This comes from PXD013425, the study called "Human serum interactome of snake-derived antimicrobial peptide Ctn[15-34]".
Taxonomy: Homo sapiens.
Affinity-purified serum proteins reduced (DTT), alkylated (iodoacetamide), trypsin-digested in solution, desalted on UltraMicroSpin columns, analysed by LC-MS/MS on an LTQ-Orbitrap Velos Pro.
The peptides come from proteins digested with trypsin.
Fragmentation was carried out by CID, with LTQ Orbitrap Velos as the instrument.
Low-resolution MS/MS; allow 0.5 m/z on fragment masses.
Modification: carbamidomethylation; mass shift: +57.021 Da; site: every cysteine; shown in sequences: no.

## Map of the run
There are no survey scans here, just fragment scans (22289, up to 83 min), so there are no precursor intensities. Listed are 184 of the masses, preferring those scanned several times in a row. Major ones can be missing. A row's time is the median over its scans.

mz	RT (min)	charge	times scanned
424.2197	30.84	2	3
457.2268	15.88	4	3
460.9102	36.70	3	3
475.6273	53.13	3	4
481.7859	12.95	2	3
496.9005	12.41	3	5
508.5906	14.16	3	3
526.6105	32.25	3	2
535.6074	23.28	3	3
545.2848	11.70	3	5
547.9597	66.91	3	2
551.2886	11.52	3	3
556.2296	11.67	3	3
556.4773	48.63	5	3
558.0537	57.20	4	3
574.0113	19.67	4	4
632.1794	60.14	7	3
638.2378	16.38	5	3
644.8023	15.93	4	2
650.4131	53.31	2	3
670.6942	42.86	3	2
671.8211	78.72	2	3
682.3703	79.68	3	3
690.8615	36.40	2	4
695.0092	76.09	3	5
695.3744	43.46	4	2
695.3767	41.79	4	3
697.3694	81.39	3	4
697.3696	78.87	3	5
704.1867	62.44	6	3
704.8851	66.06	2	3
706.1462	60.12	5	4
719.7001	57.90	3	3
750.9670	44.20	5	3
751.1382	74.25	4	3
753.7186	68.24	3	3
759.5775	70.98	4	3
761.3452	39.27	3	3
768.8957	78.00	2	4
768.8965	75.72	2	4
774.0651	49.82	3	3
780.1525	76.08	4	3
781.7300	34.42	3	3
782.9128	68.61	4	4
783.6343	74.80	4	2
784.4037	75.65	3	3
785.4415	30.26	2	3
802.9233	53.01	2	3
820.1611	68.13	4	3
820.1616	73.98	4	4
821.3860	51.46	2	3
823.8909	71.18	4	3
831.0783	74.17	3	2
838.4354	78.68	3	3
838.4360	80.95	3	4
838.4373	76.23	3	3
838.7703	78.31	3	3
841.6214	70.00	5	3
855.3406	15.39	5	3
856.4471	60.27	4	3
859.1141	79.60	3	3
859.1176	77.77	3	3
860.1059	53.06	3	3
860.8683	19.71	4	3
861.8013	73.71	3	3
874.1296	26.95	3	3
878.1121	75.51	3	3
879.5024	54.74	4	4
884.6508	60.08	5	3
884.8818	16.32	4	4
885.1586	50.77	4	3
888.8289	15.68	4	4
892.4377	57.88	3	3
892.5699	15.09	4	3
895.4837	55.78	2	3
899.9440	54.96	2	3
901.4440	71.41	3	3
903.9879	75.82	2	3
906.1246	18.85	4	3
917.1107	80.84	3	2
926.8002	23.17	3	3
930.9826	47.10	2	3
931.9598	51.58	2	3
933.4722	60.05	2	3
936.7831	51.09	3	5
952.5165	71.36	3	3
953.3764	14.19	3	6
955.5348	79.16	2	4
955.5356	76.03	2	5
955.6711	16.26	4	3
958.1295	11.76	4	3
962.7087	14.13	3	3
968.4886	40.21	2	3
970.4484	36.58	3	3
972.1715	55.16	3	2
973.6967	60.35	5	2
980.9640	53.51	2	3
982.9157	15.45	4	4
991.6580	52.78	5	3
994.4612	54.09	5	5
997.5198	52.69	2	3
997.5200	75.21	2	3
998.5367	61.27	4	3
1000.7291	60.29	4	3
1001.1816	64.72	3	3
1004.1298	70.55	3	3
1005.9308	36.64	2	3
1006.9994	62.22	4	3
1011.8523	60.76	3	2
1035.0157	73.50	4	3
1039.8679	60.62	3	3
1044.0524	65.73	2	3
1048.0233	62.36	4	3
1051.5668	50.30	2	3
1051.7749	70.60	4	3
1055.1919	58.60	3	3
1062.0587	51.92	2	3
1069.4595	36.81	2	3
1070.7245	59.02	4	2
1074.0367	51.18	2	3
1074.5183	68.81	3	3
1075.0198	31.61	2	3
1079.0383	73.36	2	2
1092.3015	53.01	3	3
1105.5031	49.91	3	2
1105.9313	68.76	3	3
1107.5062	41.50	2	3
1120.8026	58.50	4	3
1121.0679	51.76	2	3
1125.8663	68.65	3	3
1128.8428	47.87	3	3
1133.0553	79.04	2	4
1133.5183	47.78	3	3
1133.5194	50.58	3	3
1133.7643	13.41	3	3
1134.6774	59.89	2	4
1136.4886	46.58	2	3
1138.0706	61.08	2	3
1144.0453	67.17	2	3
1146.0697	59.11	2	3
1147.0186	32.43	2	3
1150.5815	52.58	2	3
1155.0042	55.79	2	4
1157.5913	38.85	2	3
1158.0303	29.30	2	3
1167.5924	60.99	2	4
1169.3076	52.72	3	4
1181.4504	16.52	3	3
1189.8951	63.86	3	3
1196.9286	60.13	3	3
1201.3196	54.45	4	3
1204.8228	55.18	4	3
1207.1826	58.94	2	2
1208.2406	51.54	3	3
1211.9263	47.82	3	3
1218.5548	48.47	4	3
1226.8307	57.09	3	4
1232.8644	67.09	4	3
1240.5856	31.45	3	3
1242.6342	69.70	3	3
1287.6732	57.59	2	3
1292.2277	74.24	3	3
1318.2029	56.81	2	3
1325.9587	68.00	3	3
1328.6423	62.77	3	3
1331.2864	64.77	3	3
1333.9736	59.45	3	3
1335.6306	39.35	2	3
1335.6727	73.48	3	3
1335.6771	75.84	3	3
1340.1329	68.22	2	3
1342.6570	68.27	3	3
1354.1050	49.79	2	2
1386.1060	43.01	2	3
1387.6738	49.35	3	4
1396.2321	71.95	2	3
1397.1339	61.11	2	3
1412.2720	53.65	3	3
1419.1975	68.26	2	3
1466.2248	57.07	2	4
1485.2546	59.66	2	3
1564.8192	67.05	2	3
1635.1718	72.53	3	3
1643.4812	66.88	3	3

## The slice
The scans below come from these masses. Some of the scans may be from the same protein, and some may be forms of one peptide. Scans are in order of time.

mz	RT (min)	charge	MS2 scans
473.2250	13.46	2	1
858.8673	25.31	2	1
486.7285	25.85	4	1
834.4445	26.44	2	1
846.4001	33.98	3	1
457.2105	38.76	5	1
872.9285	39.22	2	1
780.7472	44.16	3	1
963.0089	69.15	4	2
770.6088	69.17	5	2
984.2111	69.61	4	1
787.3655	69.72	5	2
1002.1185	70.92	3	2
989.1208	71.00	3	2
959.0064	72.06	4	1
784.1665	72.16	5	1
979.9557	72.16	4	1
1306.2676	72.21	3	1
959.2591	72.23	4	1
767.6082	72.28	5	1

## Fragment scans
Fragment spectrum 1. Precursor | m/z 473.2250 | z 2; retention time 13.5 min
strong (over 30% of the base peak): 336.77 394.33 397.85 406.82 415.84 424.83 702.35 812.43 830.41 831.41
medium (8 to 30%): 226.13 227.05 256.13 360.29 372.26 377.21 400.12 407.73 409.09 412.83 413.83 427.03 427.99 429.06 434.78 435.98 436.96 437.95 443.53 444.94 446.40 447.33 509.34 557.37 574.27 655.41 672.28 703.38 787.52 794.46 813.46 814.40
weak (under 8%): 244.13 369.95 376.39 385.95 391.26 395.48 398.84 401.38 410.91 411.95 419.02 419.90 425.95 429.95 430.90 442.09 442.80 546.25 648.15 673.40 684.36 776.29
Best candidate: GTDYHKQP 99%
Protein: Complement factor B (CFB, P00751)
Annotation: 226.13: y(2)-H2O | 244.13: y(2) | 256.13: b(3)-H2O | 336.77: y(5)++ | 372.26: y(3) | 394.33: y(6)++ | 415.84: b(7)++ | 444.94: y(7)++ | 509.34: y(4) | 546.25: a(5) | 574.27: b(5) | 672.28: y(5) | 673.40: y(5) isotope | 684.36: b(6)-H2O | 702.35: b(6) | 703.38: b(6) isotope | 787.52: y(6) | 812.43: b(7)-H2O | 830.41: b(7) | 831.41: b(7) isotope

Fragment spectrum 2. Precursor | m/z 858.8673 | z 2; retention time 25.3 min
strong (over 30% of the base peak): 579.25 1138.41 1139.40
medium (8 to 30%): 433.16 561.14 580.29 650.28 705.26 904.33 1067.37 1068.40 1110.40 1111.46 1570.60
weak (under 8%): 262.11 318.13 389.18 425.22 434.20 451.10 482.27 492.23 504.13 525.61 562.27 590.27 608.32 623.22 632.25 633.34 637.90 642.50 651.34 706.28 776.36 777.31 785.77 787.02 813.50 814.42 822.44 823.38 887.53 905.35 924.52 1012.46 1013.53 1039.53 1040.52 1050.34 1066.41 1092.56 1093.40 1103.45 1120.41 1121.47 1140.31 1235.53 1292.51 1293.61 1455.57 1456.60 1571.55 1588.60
Best candidate: GSCERDAQYAPGYDK 99%
Protein: Complement factor B (CFB, P00751)
Annotation: 262.11: y(2) | 425.22: y(3) | 482.27: y(4) | 579.25: y(5) | 580.29: y(5) isotope | 650.28: y(6) | 651.34: y(6) isotope | 705.26: b(6) | 706.28: b(6) isotope | 776.36: b(7) | 777.31: b(7) isotope | 813.50: y(7) | 814.42: y(7) isotope | 904.33: b(8) | 905.35: b(8) isotope | 924.52: y(8)-NH3 | 1012.46: y(9) | 1013.53: y(9) isotope | 1067.37: b(9) | 1068.40: b(9) isotope | 1110.40: y(10)-NH3 or a(10) | 1120.41: b(10)-H2O | 1138.41: b(10) | 1139.40: b(10) isotope | 1235.53: b(11) | 1292.51: b(12) | 1293.61: b(12) isotope | 1455.57: b(13) | 1456.60: b(13) isotope | 1570.60: b(14) | 1571.55: b(14) isotope

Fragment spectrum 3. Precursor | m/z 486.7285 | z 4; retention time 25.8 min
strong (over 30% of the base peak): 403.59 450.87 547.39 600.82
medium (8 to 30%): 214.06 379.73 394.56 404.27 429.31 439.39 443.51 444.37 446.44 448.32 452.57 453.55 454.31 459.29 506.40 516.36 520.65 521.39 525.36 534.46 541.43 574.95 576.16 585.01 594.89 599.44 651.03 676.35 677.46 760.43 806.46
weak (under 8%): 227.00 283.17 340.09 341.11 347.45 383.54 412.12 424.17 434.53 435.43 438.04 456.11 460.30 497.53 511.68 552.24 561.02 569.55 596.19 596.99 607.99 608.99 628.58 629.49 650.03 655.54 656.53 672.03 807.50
Best candidate: GSCERDAQYAPGYDKVK 99%
Protein: Complement factor B (CFB, P00751)
Annotation: 403.59: y(7)++ | 439.39: y(8)++ | 452.57: b(8)++ or y(12)+++ | 520.65: y(9)++ | 525.36: b(9)-H2O++ | 534.46: b(9)++ | 547.39: y(14)+++ | 585.01: y(10)++ | 600.82: y(15)+++ | 806.46: y(7) | 807.50: y(7) isotope

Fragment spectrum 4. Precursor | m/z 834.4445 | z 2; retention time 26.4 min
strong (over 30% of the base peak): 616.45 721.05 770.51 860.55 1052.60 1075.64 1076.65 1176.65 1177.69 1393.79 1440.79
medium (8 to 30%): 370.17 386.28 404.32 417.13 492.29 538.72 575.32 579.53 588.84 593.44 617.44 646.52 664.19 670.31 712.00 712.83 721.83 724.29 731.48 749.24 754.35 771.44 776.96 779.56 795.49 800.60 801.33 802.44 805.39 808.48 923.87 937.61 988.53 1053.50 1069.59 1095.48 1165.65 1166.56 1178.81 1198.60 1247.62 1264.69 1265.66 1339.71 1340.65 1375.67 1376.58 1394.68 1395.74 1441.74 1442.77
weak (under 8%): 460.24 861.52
Best candidate: unknown

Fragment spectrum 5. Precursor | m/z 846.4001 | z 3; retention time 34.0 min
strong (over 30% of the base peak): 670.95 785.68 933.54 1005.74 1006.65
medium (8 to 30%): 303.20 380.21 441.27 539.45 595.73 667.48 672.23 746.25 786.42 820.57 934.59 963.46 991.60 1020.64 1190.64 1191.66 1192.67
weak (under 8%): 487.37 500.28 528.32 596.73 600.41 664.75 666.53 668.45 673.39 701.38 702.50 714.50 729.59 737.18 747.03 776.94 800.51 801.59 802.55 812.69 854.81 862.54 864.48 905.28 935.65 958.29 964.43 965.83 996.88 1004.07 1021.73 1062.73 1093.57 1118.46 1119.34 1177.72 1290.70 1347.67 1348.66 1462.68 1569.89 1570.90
Best candidate: CSAPEPSQ(-17.03)KPPGKPCPGLAYEQR 25% / something unlisted 75%
Protein: Properdin (CFP, P27918), if the peptide is right
Annotation: 303.20: y(2) | 666.53: y(5) | 701.38: a(7) | 737.18: y(13)++ | 785.68: y(14)++ | 905.28: y(16)++ | 933.54: y(8) | 934.59: y(8) isotope | 1093.57: y(9) | 1190.64: y(10) | 1191.66: y(10) isotope | 1347.67: b(13) | 1348.66: b(13) isotope | 1569.89: y(14) | 1570.90: y(14) isotope

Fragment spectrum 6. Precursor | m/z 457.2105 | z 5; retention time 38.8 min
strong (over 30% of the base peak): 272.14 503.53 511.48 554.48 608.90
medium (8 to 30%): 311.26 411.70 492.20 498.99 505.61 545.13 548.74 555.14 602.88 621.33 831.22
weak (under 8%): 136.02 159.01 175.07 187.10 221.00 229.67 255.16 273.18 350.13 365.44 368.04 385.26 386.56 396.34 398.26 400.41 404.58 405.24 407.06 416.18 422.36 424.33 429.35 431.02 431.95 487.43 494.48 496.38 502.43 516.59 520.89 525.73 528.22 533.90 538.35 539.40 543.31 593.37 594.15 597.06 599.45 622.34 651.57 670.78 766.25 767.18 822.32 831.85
Best candidate: AIHCPRPHDFEN(+0.98)GEYWPR 75% / something unlisted 25%
Protein: Complement factor B (CFB, P00751), if the peptide is right
Annotation: 136.02: Y immonium | 159.01: W immonium | 175.07: y(1) | 229.67: y(3)++ | 255.16: y(2)-NH3 | 272.14: y(2) | 311.26: y(4)++ | 511.48: b(13)+++ | 554.48: b(14)+++ | 608.90: b(15)+++ | 621.33: y(4) | 622.34: y(4) isotope | 831.22: b(14)++

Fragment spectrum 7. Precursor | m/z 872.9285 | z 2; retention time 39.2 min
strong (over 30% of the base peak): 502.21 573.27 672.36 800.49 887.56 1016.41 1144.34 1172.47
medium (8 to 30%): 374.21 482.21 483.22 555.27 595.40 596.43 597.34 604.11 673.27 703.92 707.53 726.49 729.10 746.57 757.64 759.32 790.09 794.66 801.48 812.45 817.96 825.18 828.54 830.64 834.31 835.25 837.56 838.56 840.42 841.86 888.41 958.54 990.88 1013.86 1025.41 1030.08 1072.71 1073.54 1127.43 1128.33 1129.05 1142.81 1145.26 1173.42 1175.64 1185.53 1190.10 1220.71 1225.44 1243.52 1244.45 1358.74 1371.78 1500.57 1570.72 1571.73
Best candidate: (+42.01)-MEGAAAREARGTETPR 80% / something unlisted 20%
Protein: PDZ domain-containing protein GIPC3 (GIPC3, Q8TF64), if the peptide is right
Annotation: 502.21: y(4) or b(5) | 555.27: b(6)-H2O | 573.27: b(6) | 729.10: b(7) | 840.42: b(8)-H2O | 887.56: y(8) | 888.41: y(8) isotope | 1016.41: y(9) | 1172.47: y(10) | 1173.42: y(10) isotope | 1225.44: b(12)-H2O or y(11)-H2O | 1243.52: y(11) or b(12) | 1570.72: b(15)

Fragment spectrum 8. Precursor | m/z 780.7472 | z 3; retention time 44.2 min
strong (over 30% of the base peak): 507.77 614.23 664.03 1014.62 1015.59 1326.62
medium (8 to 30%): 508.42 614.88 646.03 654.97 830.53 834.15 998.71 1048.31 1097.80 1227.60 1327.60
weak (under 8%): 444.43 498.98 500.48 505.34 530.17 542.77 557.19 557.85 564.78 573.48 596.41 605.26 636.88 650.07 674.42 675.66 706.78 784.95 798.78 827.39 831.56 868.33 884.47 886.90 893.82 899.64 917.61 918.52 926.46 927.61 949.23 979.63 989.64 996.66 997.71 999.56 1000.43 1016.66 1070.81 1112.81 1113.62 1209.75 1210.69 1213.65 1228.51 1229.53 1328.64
Best candidate: not identified

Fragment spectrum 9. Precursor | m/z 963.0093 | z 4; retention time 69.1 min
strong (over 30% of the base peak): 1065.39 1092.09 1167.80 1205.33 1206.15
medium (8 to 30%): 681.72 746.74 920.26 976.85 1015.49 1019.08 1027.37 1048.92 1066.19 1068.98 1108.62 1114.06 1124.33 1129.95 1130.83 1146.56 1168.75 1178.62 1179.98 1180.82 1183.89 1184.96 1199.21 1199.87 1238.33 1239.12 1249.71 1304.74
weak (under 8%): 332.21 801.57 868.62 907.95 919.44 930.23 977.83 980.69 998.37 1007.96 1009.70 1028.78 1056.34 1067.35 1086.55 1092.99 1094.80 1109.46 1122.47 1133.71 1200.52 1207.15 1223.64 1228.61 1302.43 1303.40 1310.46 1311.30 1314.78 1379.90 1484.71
Best candidate: HVIILM(+15.99)TDGLHNMGGDPITVIDEIRDLLYIGKDR 65% / HVIILMTDGLHNM(+15.99)GGDPITVIDEIRDLLYIGKDR 25%
Too few site-determining ions to place the modification firmly.
Protein: Complement factor B (CFB, P00751)
Annotation (best match): 332.21: b(3)-H2O | 681.72: y(11)++ | 746.74: b(13)++ | 868.62: y(23)+++ | 1065.39: y(18)++ | 1092.09: y(29)+++ | 1129.95: y(30)+++ | 1179.98: y(21)++ or b(22)++ | 1205.33: y(32)+++ | 1228.61: b(11)-H2O | 1238.33: y(33)+++ | 1302.43: y(23)++

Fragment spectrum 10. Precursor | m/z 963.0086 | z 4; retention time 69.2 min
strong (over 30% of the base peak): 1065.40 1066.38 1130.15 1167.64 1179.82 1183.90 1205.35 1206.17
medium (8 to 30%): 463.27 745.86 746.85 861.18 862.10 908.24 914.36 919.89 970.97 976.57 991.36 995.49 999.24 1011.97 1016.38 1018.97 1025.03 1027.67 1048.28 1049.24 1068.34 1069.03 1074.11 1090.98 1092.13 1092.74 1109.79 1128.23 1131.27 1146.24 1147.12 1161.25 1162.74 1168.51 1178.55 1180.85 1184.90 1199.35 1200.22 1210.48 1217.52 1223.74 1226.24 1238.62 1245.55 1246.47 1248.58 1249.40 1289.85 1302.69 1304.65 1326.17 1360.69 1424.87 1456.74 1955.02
Best candidate: HVIILM(+15.99)TDGLHNMGGDPITVIDEIRDLLYIGKDR 85% / HVIILMTDGLHNM(+15.99)GGDPITVIDEIRDLLYIGKDR 5%
Too few site-determining ions to place the modification firmly.
Protein: Complement factor B (CFB, P00751)
Annotation (best match): 463.27: b(4) | 745.86: y(12)++ | 919.89: b(25)+++ | 970.97: y(26)+++ | 1016.38: b(19)++ or y(17)++ | 1065.40: y(18)++ | 1167.64: y(31)+++ | 1179.82: y(21)++ or b(22)++ | 1205.35: y(32)+++ | 1245.55: y(22)++ | 1246.47: b(11) | 1248.58: y(10) | 1360.69: b(12)

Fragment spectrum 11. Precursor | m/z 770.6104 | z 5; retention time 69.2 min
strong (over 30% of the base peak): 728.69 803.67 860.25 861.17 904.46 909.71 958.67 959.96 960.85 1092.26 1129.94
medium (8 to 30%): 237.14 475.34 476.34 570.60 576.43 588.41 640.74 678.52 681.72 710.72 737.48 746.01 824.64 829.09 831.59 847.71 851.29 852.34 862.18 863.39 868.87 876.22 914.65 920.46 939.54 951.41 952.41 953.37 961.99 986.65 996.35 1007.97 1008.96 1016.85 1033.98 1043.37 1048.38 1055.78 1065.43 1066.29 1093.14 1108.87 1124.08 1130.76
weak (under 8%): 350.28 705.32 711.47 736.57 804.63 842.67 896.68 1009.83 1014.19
Best candidate: HVIILM(+15.99)TDGLHNMGGDPITVIDEIRDLLYIGKDR 85% / HVIILMTDGLHNM(+15.99)GGDPITVIDEIRDLLYIGKDR 10%
Too few site-determining ions to place the modification firmly.
Protein: Complement factor B (CFB, P00751)
Annotation (best match): 237.14: b(2) | 350.28: b(3) | 475.34: y(4) | 576.43: b(5) | 588.41: y(5) | 803.67: b(15)++ or y(13)++ | 860.25: y(14)++ | 861.17: b(16)++ | 909.71: b(17)++ or y(15)++ | 939.54: b(8) | 959.96: y(16)++ | 996.35: b(9) | 1016.85: y(17)++ or b(19)++ | 1065.43: y(18)++ | 1066.29: b(20)++ | 1092.26: y(9) or y(29)+++ | 1129.94: y(30)+++

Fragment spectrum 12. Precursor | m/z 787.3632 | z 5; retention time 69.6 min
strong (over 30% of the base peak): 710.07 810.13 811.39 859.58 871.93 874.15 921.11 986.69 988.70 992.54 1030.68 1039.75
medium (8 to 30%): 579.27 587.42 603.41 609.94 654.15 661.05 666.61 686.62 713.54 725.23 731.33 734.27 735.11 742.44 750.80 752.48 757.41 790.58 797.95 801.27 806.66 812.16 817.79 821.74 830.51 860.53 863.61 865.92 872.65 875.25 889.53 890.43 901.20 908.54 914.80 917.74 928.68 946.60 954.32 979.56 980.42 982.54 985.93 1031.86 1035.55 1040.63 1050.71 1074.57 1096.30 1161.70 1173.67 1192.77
Best candidate: VKDMENLEDVFYQMIDESQSLSLCGM(+15.99)VWEHRK 98%
Protein: Complement factor B (CFB, P00751)
Annotation: 587.42: b(10)++ | 603.41: b(5) | 661.05: b(11)++ | 710.07: y(11)++ | 742.44: b(12)++ | 810.13: y(13)++ | 830.51: b(7) | 871.93: b(14)++ or y(21)+++ | 874.15: y(14)++ | 921.11: y(22)+++ | 928.68: b(15)++ | 985.93: b(16)++ | 992.54: y(24)+++ | 1039.75: y(17)++ | 1050.71: b(17)++ | 1074.57: b(9) | 1096.30: y(18)++ | 1161.70: y(19)++ | 1173.67: b(10)

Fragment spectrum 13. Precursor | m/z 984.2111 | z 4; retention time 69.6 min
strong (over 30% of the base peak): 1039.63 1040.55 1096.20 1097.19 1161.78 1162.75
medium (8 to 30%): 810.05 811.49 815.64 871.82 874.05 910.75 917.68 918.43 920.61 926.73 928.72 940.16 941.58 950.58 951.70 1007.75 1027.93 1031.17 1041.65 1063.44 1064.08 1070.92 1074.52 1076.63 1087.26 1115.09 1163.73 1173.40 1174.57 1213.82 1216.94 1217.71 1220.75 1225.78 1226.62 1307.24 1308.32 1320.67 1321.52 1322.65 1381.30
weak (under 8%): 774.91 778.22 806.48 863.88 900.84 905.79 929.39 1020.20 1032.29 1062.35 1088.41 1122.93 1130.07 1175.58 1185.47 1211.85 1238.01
Best candidate: VKDMENLEDVFYQMIDESQSLSLCGM(+15.99)VWEHRK picked at isotope +1 90%
Protein: Complement factor B (CFB, P00751)
Annotation: 774.91: y(19)+++ | 806.48: b(13)++ | 810.05: y(13)++ | 871.82: b(14)++ or y(21)+++ | 874.05: y(14)++ | 917.68: y(15)++ | 928.72: b(15)++ | 1039.63: y(17)++ | 1074.52: b(9) | 1096.20: y(18)++ | 1161.78: y(19)++ | 1225.78: y(20)++ | 1307.24: y(21)++ | 1320.67: b(11) | 1321.52: b(11) isotope

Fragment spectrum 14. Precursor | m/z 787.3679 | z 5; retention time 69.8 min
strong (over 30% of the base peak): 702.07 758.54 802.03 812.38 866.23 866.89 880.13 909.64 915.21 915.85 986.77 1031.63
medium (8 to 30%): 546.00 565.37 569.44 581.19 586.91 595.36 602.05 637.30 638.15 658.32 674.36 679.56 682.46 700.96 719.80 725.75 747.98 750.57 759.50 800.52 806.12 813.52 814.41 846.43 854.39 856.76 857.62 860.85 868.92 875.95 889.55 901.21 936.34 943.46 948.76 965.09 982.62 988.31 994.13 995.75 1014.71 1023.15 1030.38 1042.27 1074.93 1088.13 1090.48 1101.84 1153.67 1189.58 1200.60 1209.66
Best candidate: VKDM(+15.99)ENLEDVFYQMIDESQSLSLCGMVWEHRK 99%
Protein: Complement factor B (CFB, P00751)
Annotation: 546.00: b(9)++ | 569.44: y(4) | 595.36: b(10)++ | 702.07: y(11)++ | 750.57: b(12)++ | 758.54: y(12)++ | 802.03: y(13)++ | 812.38: y(20)+++ | 846.43: b(7) | 854.39: y(6) | 880.13: b(14)++ | 909.64: y(15)++ or y(22)-H2O+++ | 915.85: y(22)+++ | 986.77: y(24)+++ | 994.13: b(16)++ | 1031.63: y(17)++ | 1088.13: y(18)++ | 1090.48: b(9) | 1153.67: y(19)++ | 1189.58: b(10) | 1209.66: b(20)++

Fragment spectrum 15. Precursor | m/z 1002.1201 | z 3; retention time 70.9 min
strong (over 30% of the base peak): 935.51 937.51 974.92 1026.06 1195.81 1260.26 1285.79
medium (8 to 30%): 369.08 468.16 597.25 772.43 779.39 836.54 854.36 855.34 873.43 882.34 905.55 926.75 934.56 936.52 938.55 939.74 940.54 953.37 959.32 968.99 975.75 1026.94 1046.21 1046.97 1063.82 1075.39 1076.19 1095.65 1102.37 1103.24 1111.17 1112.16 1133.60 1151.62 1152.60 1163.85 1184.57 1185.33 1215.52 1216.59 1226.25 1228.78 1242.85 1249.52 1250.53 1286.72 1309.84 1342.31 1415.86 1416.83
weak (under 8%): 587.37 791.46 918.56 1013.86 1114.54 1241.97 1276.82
Best candidate: unknown

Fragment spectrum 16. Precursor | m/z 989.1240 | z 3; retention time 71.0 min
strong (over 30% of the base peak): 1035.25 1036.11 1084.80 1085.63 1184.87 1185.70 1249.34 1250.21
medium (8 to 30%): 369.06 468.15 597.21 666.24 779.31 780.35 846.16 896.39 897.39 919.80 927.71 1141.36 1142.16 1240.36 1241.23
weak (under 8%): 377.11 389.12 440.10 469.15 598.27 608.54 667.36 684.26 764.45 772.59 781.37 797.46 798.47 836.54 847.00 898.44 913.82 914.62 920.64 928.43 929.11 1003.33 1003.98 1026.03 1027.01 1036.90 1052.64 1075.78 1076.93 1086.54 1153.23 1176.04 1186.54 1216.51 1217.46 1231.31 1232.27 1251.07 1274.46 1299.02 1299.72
Best candidate: unknown

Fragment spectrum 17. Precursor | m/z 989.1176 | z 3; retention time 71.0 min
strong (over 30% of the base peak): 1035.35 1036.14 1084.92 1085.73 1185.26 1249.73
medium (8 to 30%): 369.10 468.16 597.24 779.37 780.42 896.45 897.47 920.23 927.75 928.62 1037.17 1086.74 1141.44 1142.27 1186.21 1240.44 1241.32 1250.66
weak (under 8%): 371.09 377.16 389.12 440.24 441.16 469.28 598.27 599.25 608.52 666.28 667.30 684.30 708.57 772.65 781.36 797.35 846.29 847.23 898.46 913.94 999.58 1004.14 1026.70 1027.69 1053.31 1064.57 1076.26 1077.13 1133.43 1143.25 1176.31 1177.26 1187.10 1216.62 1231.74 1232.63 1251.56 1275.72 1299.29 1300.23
Best candidate: no peptide assigned

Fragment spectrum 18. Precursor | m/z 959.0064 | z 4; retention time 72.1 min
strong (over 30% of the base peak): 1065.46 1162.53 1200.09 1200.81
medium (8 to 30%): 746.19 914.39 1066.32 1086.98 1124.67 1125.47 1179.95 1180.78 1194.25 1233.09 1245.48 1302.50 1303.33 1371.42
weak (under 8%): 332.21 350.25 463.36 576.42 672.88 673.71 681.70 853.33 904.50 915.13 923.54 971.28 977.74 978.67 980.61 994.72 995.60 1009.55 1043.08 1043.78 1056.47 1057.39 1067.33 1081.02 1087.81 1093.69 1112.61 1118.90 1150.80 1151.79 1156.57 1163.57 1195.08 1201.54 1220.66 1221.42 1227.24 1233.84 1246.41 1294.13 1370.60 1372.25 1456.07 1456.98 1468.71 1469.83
Compared with scan 10, the neutral mass is about 16.01 Da lighter. The peaks in common include that scan's b(4), y(12)++, y(18)++ and y(22)++. Shifted by that mass, divided by the ion's charge: that scan's y(32)+++ to 1200.09.
Best candidate: HVIILMTDGLHNMGGDPITVIDEIRDLLYIGKDR 99%
Protein: Complement factor B (CFB, P00751)
Annotation: 332.21: b(3)-H2O | 350.25: b(3) | 463.36: b(4) | 576.42: b(5) | 746.19: y(12)++ | 914.39: y(24)+++ | 923.54: b(8) | 977.74: y(8) | 978.67: y(8) isotope | 980.61: b(9) | 1065.46: y(18)++ | 1086.98: y(29)+++ | 1093.69: b(10) | 1124.67: y(30)+++ | 1179.95: y(21)++ | 1200.09: y(32)+++ | 1233.09: y(33)+++ | 1245.48: y(22)++ | 1302.50: y(23)++ | 1371.42: b(25)++

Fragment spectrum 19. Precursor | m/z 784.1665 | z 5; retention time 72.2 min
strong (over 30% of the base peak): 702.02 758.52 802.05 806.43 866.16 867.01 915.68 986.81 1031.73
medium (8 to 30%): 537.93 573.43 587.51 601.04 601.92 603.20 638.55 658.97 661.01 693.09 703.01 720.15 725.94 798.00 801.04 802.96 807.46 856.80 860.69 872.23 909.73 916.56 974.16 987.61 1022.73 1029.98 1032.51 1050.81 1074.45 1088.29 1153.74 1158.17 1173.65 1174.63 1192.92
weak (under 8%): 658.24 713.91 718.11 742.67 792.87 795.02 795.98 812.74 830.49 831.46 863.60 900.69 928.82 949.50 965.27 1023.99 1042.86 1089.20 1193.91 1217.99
Compared with scan 12, this peptide measures about 15.98 Da lighter. Shared peaks include scan 12's b(5), b(7), b(9), b(10), b(10)++, b(11)++ and b(17)++. Shifted by that mass, divided by the ion's charge: that scan's y(11)++ to 702.02, y(13)++ to 802.05, y(14)++ to 866.16, y(17)++ to 1031.73, y(18)++ to 1088.29.
Best candidate: VKDMENLEDVFYQMIDESQSLSLCGMVWEHRK 99%
Protein: Complement factor B (CFB, P00751)
Annotation: 537.93: b(9)++ | 587.51: b(10)++ | 601.92: y(9)++ | 603.20: b(5) | 661.01: b(11)++ | 702.02: y(11)++ | 725.94: y(18)+++ | 758.52: y(12)++ | 802.05: y(13)++ | 806.43: b(13)++ | 830.49: b(7) | 866.16: y(14)++ | 872.23: b(14)++ | 915.68: y(22)+++ | 974.16: y(16)++ | 986.81: y(24)+++ | 1029.98: y(25)+++ | 1031.73: y(17)++ | 1050.81: b(17)++ | 1074.45: b(9) | 1088.29: y(18)++ | 1153.74: y(19)++ | 1158.17: b(19)++ | 1173.65: b(10) | 1174.63: b(10) isotope

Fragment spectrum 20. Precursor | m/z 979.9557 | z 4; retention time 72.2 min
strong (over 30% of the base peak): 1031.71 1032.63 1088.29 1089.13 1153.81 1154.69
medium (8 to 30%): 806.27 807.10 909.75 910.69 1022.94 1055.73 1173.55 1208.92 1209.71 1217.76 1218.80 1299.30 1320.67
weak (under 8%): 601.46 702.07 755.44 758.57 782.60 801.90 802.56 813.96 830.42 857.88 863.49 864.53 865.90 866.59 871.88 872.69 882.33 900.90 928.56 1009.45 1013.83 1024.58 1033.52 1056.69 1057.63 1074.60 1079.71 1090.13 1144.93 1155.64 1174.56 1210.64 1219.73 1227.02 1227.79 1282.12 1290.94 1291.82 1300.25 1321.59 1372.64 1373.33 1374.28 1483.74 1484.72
The same neutral mass as scan 19, in a different charge state and at about the same time. Recurring here: scan 19's b(7), b(9), b(10), y(17)++, y(18)++ and y(19)++.
Best candidate: VKDMENLEDVFYQMIDESQSLSLCGMVWEHRK 90%
Protein: Complement factor B (CFB, P00751)
Annotation: 755.44: y(5) | 806.27: y(20)-H2O+++ or b(13)++ | 830.42: b(7) | 909.75: y(15)++ or y(22)-H2O+++ | 1022.94: y(17)-H2O++ or y(17)-NH3++ | 1024.58: y(8)-H2O | 1031.71: y(17)++ | 1074.60: b(9) | 1088.29: y(18)++ | 1153.81: y(19)++ | 1173.55: b(10) | 1174.56: b(10) isotope | 1208.92: y(20)-H2O++ or y(20)-NH3++ | 1217.76: y(20)++ | 1299.30: y(21)++ | 1320.67: b(11) | 1321.59: b(11) isotope | 1372.64: y(22)++ | 1483.74: b(12) | 1484.72: b(12) isotope

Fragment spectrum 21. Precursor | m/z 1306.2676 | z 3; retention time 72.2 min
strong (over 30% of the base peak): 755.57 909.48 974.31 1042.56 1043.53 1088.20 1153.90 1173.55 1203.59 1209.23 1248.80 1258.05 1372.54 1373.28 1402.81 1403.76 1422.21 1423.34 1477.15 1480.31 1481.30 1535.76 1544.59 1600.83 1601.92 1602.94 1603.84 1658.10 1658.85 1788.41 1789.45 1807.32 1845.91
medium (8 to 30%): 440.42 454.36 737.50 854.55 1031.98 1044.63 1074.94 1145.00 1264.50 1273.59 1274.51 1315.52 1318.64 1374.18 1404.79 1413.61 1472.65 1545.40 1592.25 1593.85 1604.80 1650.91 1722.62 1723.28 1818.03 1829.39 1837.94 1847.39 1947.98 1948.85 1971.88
The same neutral mass as scan 20, at another charge and at about the same time. Recurring here: that scan's b(10), y(5), y(18)++, y(19)++ and y(22)++.
Best candidate: VKDMENLEDVFYQMIDESQSLSLCGMVWEHRK 99%
Protein: Complement factor B (CFB, P00751)
Annotation: 440.42: y(3) | 737.50: y(5)-H2O | 755.57: y(5) | 854.55: y(6) | 974.31: y(16)++ | 1042.56: y(8) | 1088.20: y(18)++ | 1145.00: y(19)-NH3++ or y(19)-H2O++ | 1153.90: y(19)++ | 1173.55: b(10) | 1258.05: b(21)++ | 1273.59: y(31)+++ | 1315.52: y(10) | 1372.54: y(22)++ | 1402.81: y(11) | 1413.61: y(23)-H2O++ or y(23)-NH3++ | 1422.21: y(23)++ | 1544.59: y(25)++ | 1593.85: b(13)-H2O | 1600.83: y(26)++ | 1658.10: y(27)++ | 1722.62: y(28)++ | 1818.03: y(15) | 1837.94: b(15)-H2O

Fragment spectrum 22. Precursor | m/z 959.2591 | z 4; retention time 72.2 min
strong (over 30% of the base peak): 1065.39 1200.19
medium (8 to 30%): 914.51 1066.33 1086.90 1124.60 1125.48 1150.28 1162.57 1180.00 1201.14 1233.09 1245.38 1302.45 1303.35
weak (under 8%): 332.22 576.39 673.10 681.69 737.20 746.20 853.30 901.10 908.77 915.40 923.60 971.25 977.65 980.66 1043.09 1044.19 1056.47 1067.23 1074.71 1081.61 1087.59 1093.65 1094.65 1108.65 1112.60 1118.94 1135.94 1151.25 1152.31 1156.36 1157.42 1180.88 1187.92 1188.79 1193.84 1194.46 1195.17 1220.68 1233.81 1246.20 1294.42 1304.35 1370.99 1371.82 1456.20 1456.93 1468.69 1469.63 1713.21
Compared with scan 18, the neutral mass is about 1.01 Da heavier. Shared peaks include that scan's y(21)++, y(22)++, y(23)++, y(24)+++, y(29)+++, y(30)+++, y(32)+++ and y(33)+++.
Best candidate: HVIILMTDGLHN(+0.98)MGGDPITVIDEIRDLLYIGKDR 60% / HVIILMTDGLHNMGGDPITVIDEIRDLLYIGKDR picked at isotope +1 25% / HVIILMTDGLHNMGGDPITVIDEIR(+0.98)DLLYIGKDR 5%
Protein: Complement factor B (CFB, P00751)
Annotation (best match): 332.22: b(3)-H2O | 576.39: b(5) | 914.51: y(24)+++ | 923.60: b(8) | 977.65: y(8) | 980.66: b(9) | 1065.39: y(18)++ | 1086.90: y(29)+++ | 1093.65: b(10) | 1124.60: y(30)+++ | 1162.57: y(31)+++ | 1180.00: y(21)++ | 1200.19: y(32)+++ | 1233.09: y(33)+++ | 1245.38: y(22)++ | 1302.45: y(23)++ | 1456.20: y(26)++

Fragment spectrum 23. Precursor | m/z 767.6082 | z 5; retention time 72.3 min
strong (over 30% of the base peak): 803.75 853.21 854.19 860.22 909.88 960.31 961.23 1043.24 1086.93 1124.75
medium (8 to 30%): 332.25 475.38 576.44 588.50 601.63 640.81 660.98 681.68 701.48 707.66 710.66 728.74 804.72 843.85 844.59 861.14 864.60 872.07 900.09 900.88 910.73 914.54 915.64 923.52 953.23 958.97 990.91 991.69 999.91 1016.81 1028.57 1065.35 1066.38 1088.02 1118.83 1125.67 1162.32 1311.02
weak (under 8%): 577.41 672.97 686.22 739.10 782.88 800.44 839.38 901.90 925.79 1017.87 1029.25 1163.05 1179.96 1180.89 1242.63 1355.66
Best candidate: HVIILMTDGLHNMGGDPITVIDEIRDLLYIGKDR picked at isotope +1 70% / HVIILMTDGLHN(+0.98)MGGDPITVIDEIRDLLYIGKDR 10% / something unlisted 20%
The extra dalton could be deamidation or an isotope peak.
Protein: Complement factor B (CFB, P00751)
Annotation (best match): 332.25: b(3)-H2O | 475.38: y(4) | 576.44: b(5) | 588.50: y(5) | 601.63: b(17)+++ | 681.68: y(11)++ | 710.66: y(18)+++ | 803.75: y(13)++ | 853.21: b(16)++ | 860.22: y(14)++ | 864.60: y(7) | 909.88: y(15)++ | 914.54: y(24)+++ or b(25)+++ | 923.52: b(8) | 960.31: y(16)++ | 990.91: b(27)+++ | 1016.81: y(17)++ | 1028.57: b(28)+++ | 1043.24: y(28)+++ | 1065.35: y(18)++ | 1086.93: y(29)+++ | 1162.32: y(31)+++ | 1163.05: b(22)-H2O++ | 1179.96: y(21)++

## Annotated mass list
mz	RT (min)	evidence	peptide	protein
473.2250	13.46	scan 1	GTDYHKQP	CFB
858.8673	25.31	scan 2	GSCERDAQYAPGYDK	CFB
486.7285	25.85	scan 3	GSCERDAQYAPGYDKVK	CFB
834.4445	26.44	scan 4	unassigned	-
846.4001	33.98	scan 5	CSAPEPSQ(-17.03)KPPGKPCPGLAYEQR (only a guess)	CFP, if the peptide is right
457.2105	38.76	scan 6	AIHCPRPHDFEN(+0.98)GEYWPR (uncertain)	CFB, if the peptide is right
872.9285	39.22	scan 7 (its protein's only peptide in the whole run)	(+42.01)-MEGAAAREARGTETPR (uncertain)	GIPC3, if the peptide is right (rests on one peptide)
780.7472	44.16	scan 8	unassigned	-
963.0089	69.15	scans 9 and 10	HVIILM(+15.99)TDGLHNMGGDPITVIDEIRDLLYIGKDR (site uncertain)	CFB
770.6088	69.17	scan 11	HVIILM(+15.99)TDGLHNMGGDPITVIDEIRDLLYIGKDR (site uncertain)	CFB
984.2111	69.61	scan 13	VKDMENLEDVFYQMIDESQSLSLCGM(+15.99)VWEHRK picked at isotope +1	CFB
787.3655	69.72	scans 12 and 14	VKDM(+15.99)ENLEDVFYQMIDESQSLSLCGMVWEHRK	CFB
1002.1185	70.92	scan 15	unassigned	-
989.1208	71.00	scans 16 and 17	unassigned	-
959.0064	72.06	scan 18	HVIILMTDGLHNMGGDPITVIDEIRDLLYIGKDR	CFB
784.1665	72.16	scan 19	VKDMENLEDVFYQMIDESQSLSLCGMVWEHRK	CFB
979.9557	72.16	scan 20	VKDMENLEDVFYQMIDESQSLSLCGMVWEHRK	CFB
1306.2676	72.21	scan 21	VKDMENLEDVFYQMIDESQSLSLCGMVWEHRK	CFB
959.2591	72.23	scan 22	HVIILMTDGLHN(+0.98)MGGDPITVIDEIRDLLYIGKDR (modification uncertain)	CFB
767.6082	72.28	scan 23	HVIILMTDGLHNMGGDPITVIDEIRDLLYIGKDR picked at isotope +1 (uncertain)	CFB

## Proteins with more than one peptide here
- Scans 1, 2, 3, 9, 10, 11, 12, 13, 14, 18, 19, 20, 21, 22 and 23: 5 peptides of Complement factor B (CFB, P00751). These scans cover residues 382-415, 455-494 and 654-670 of its 764 residues. Scan 6 may belong here too.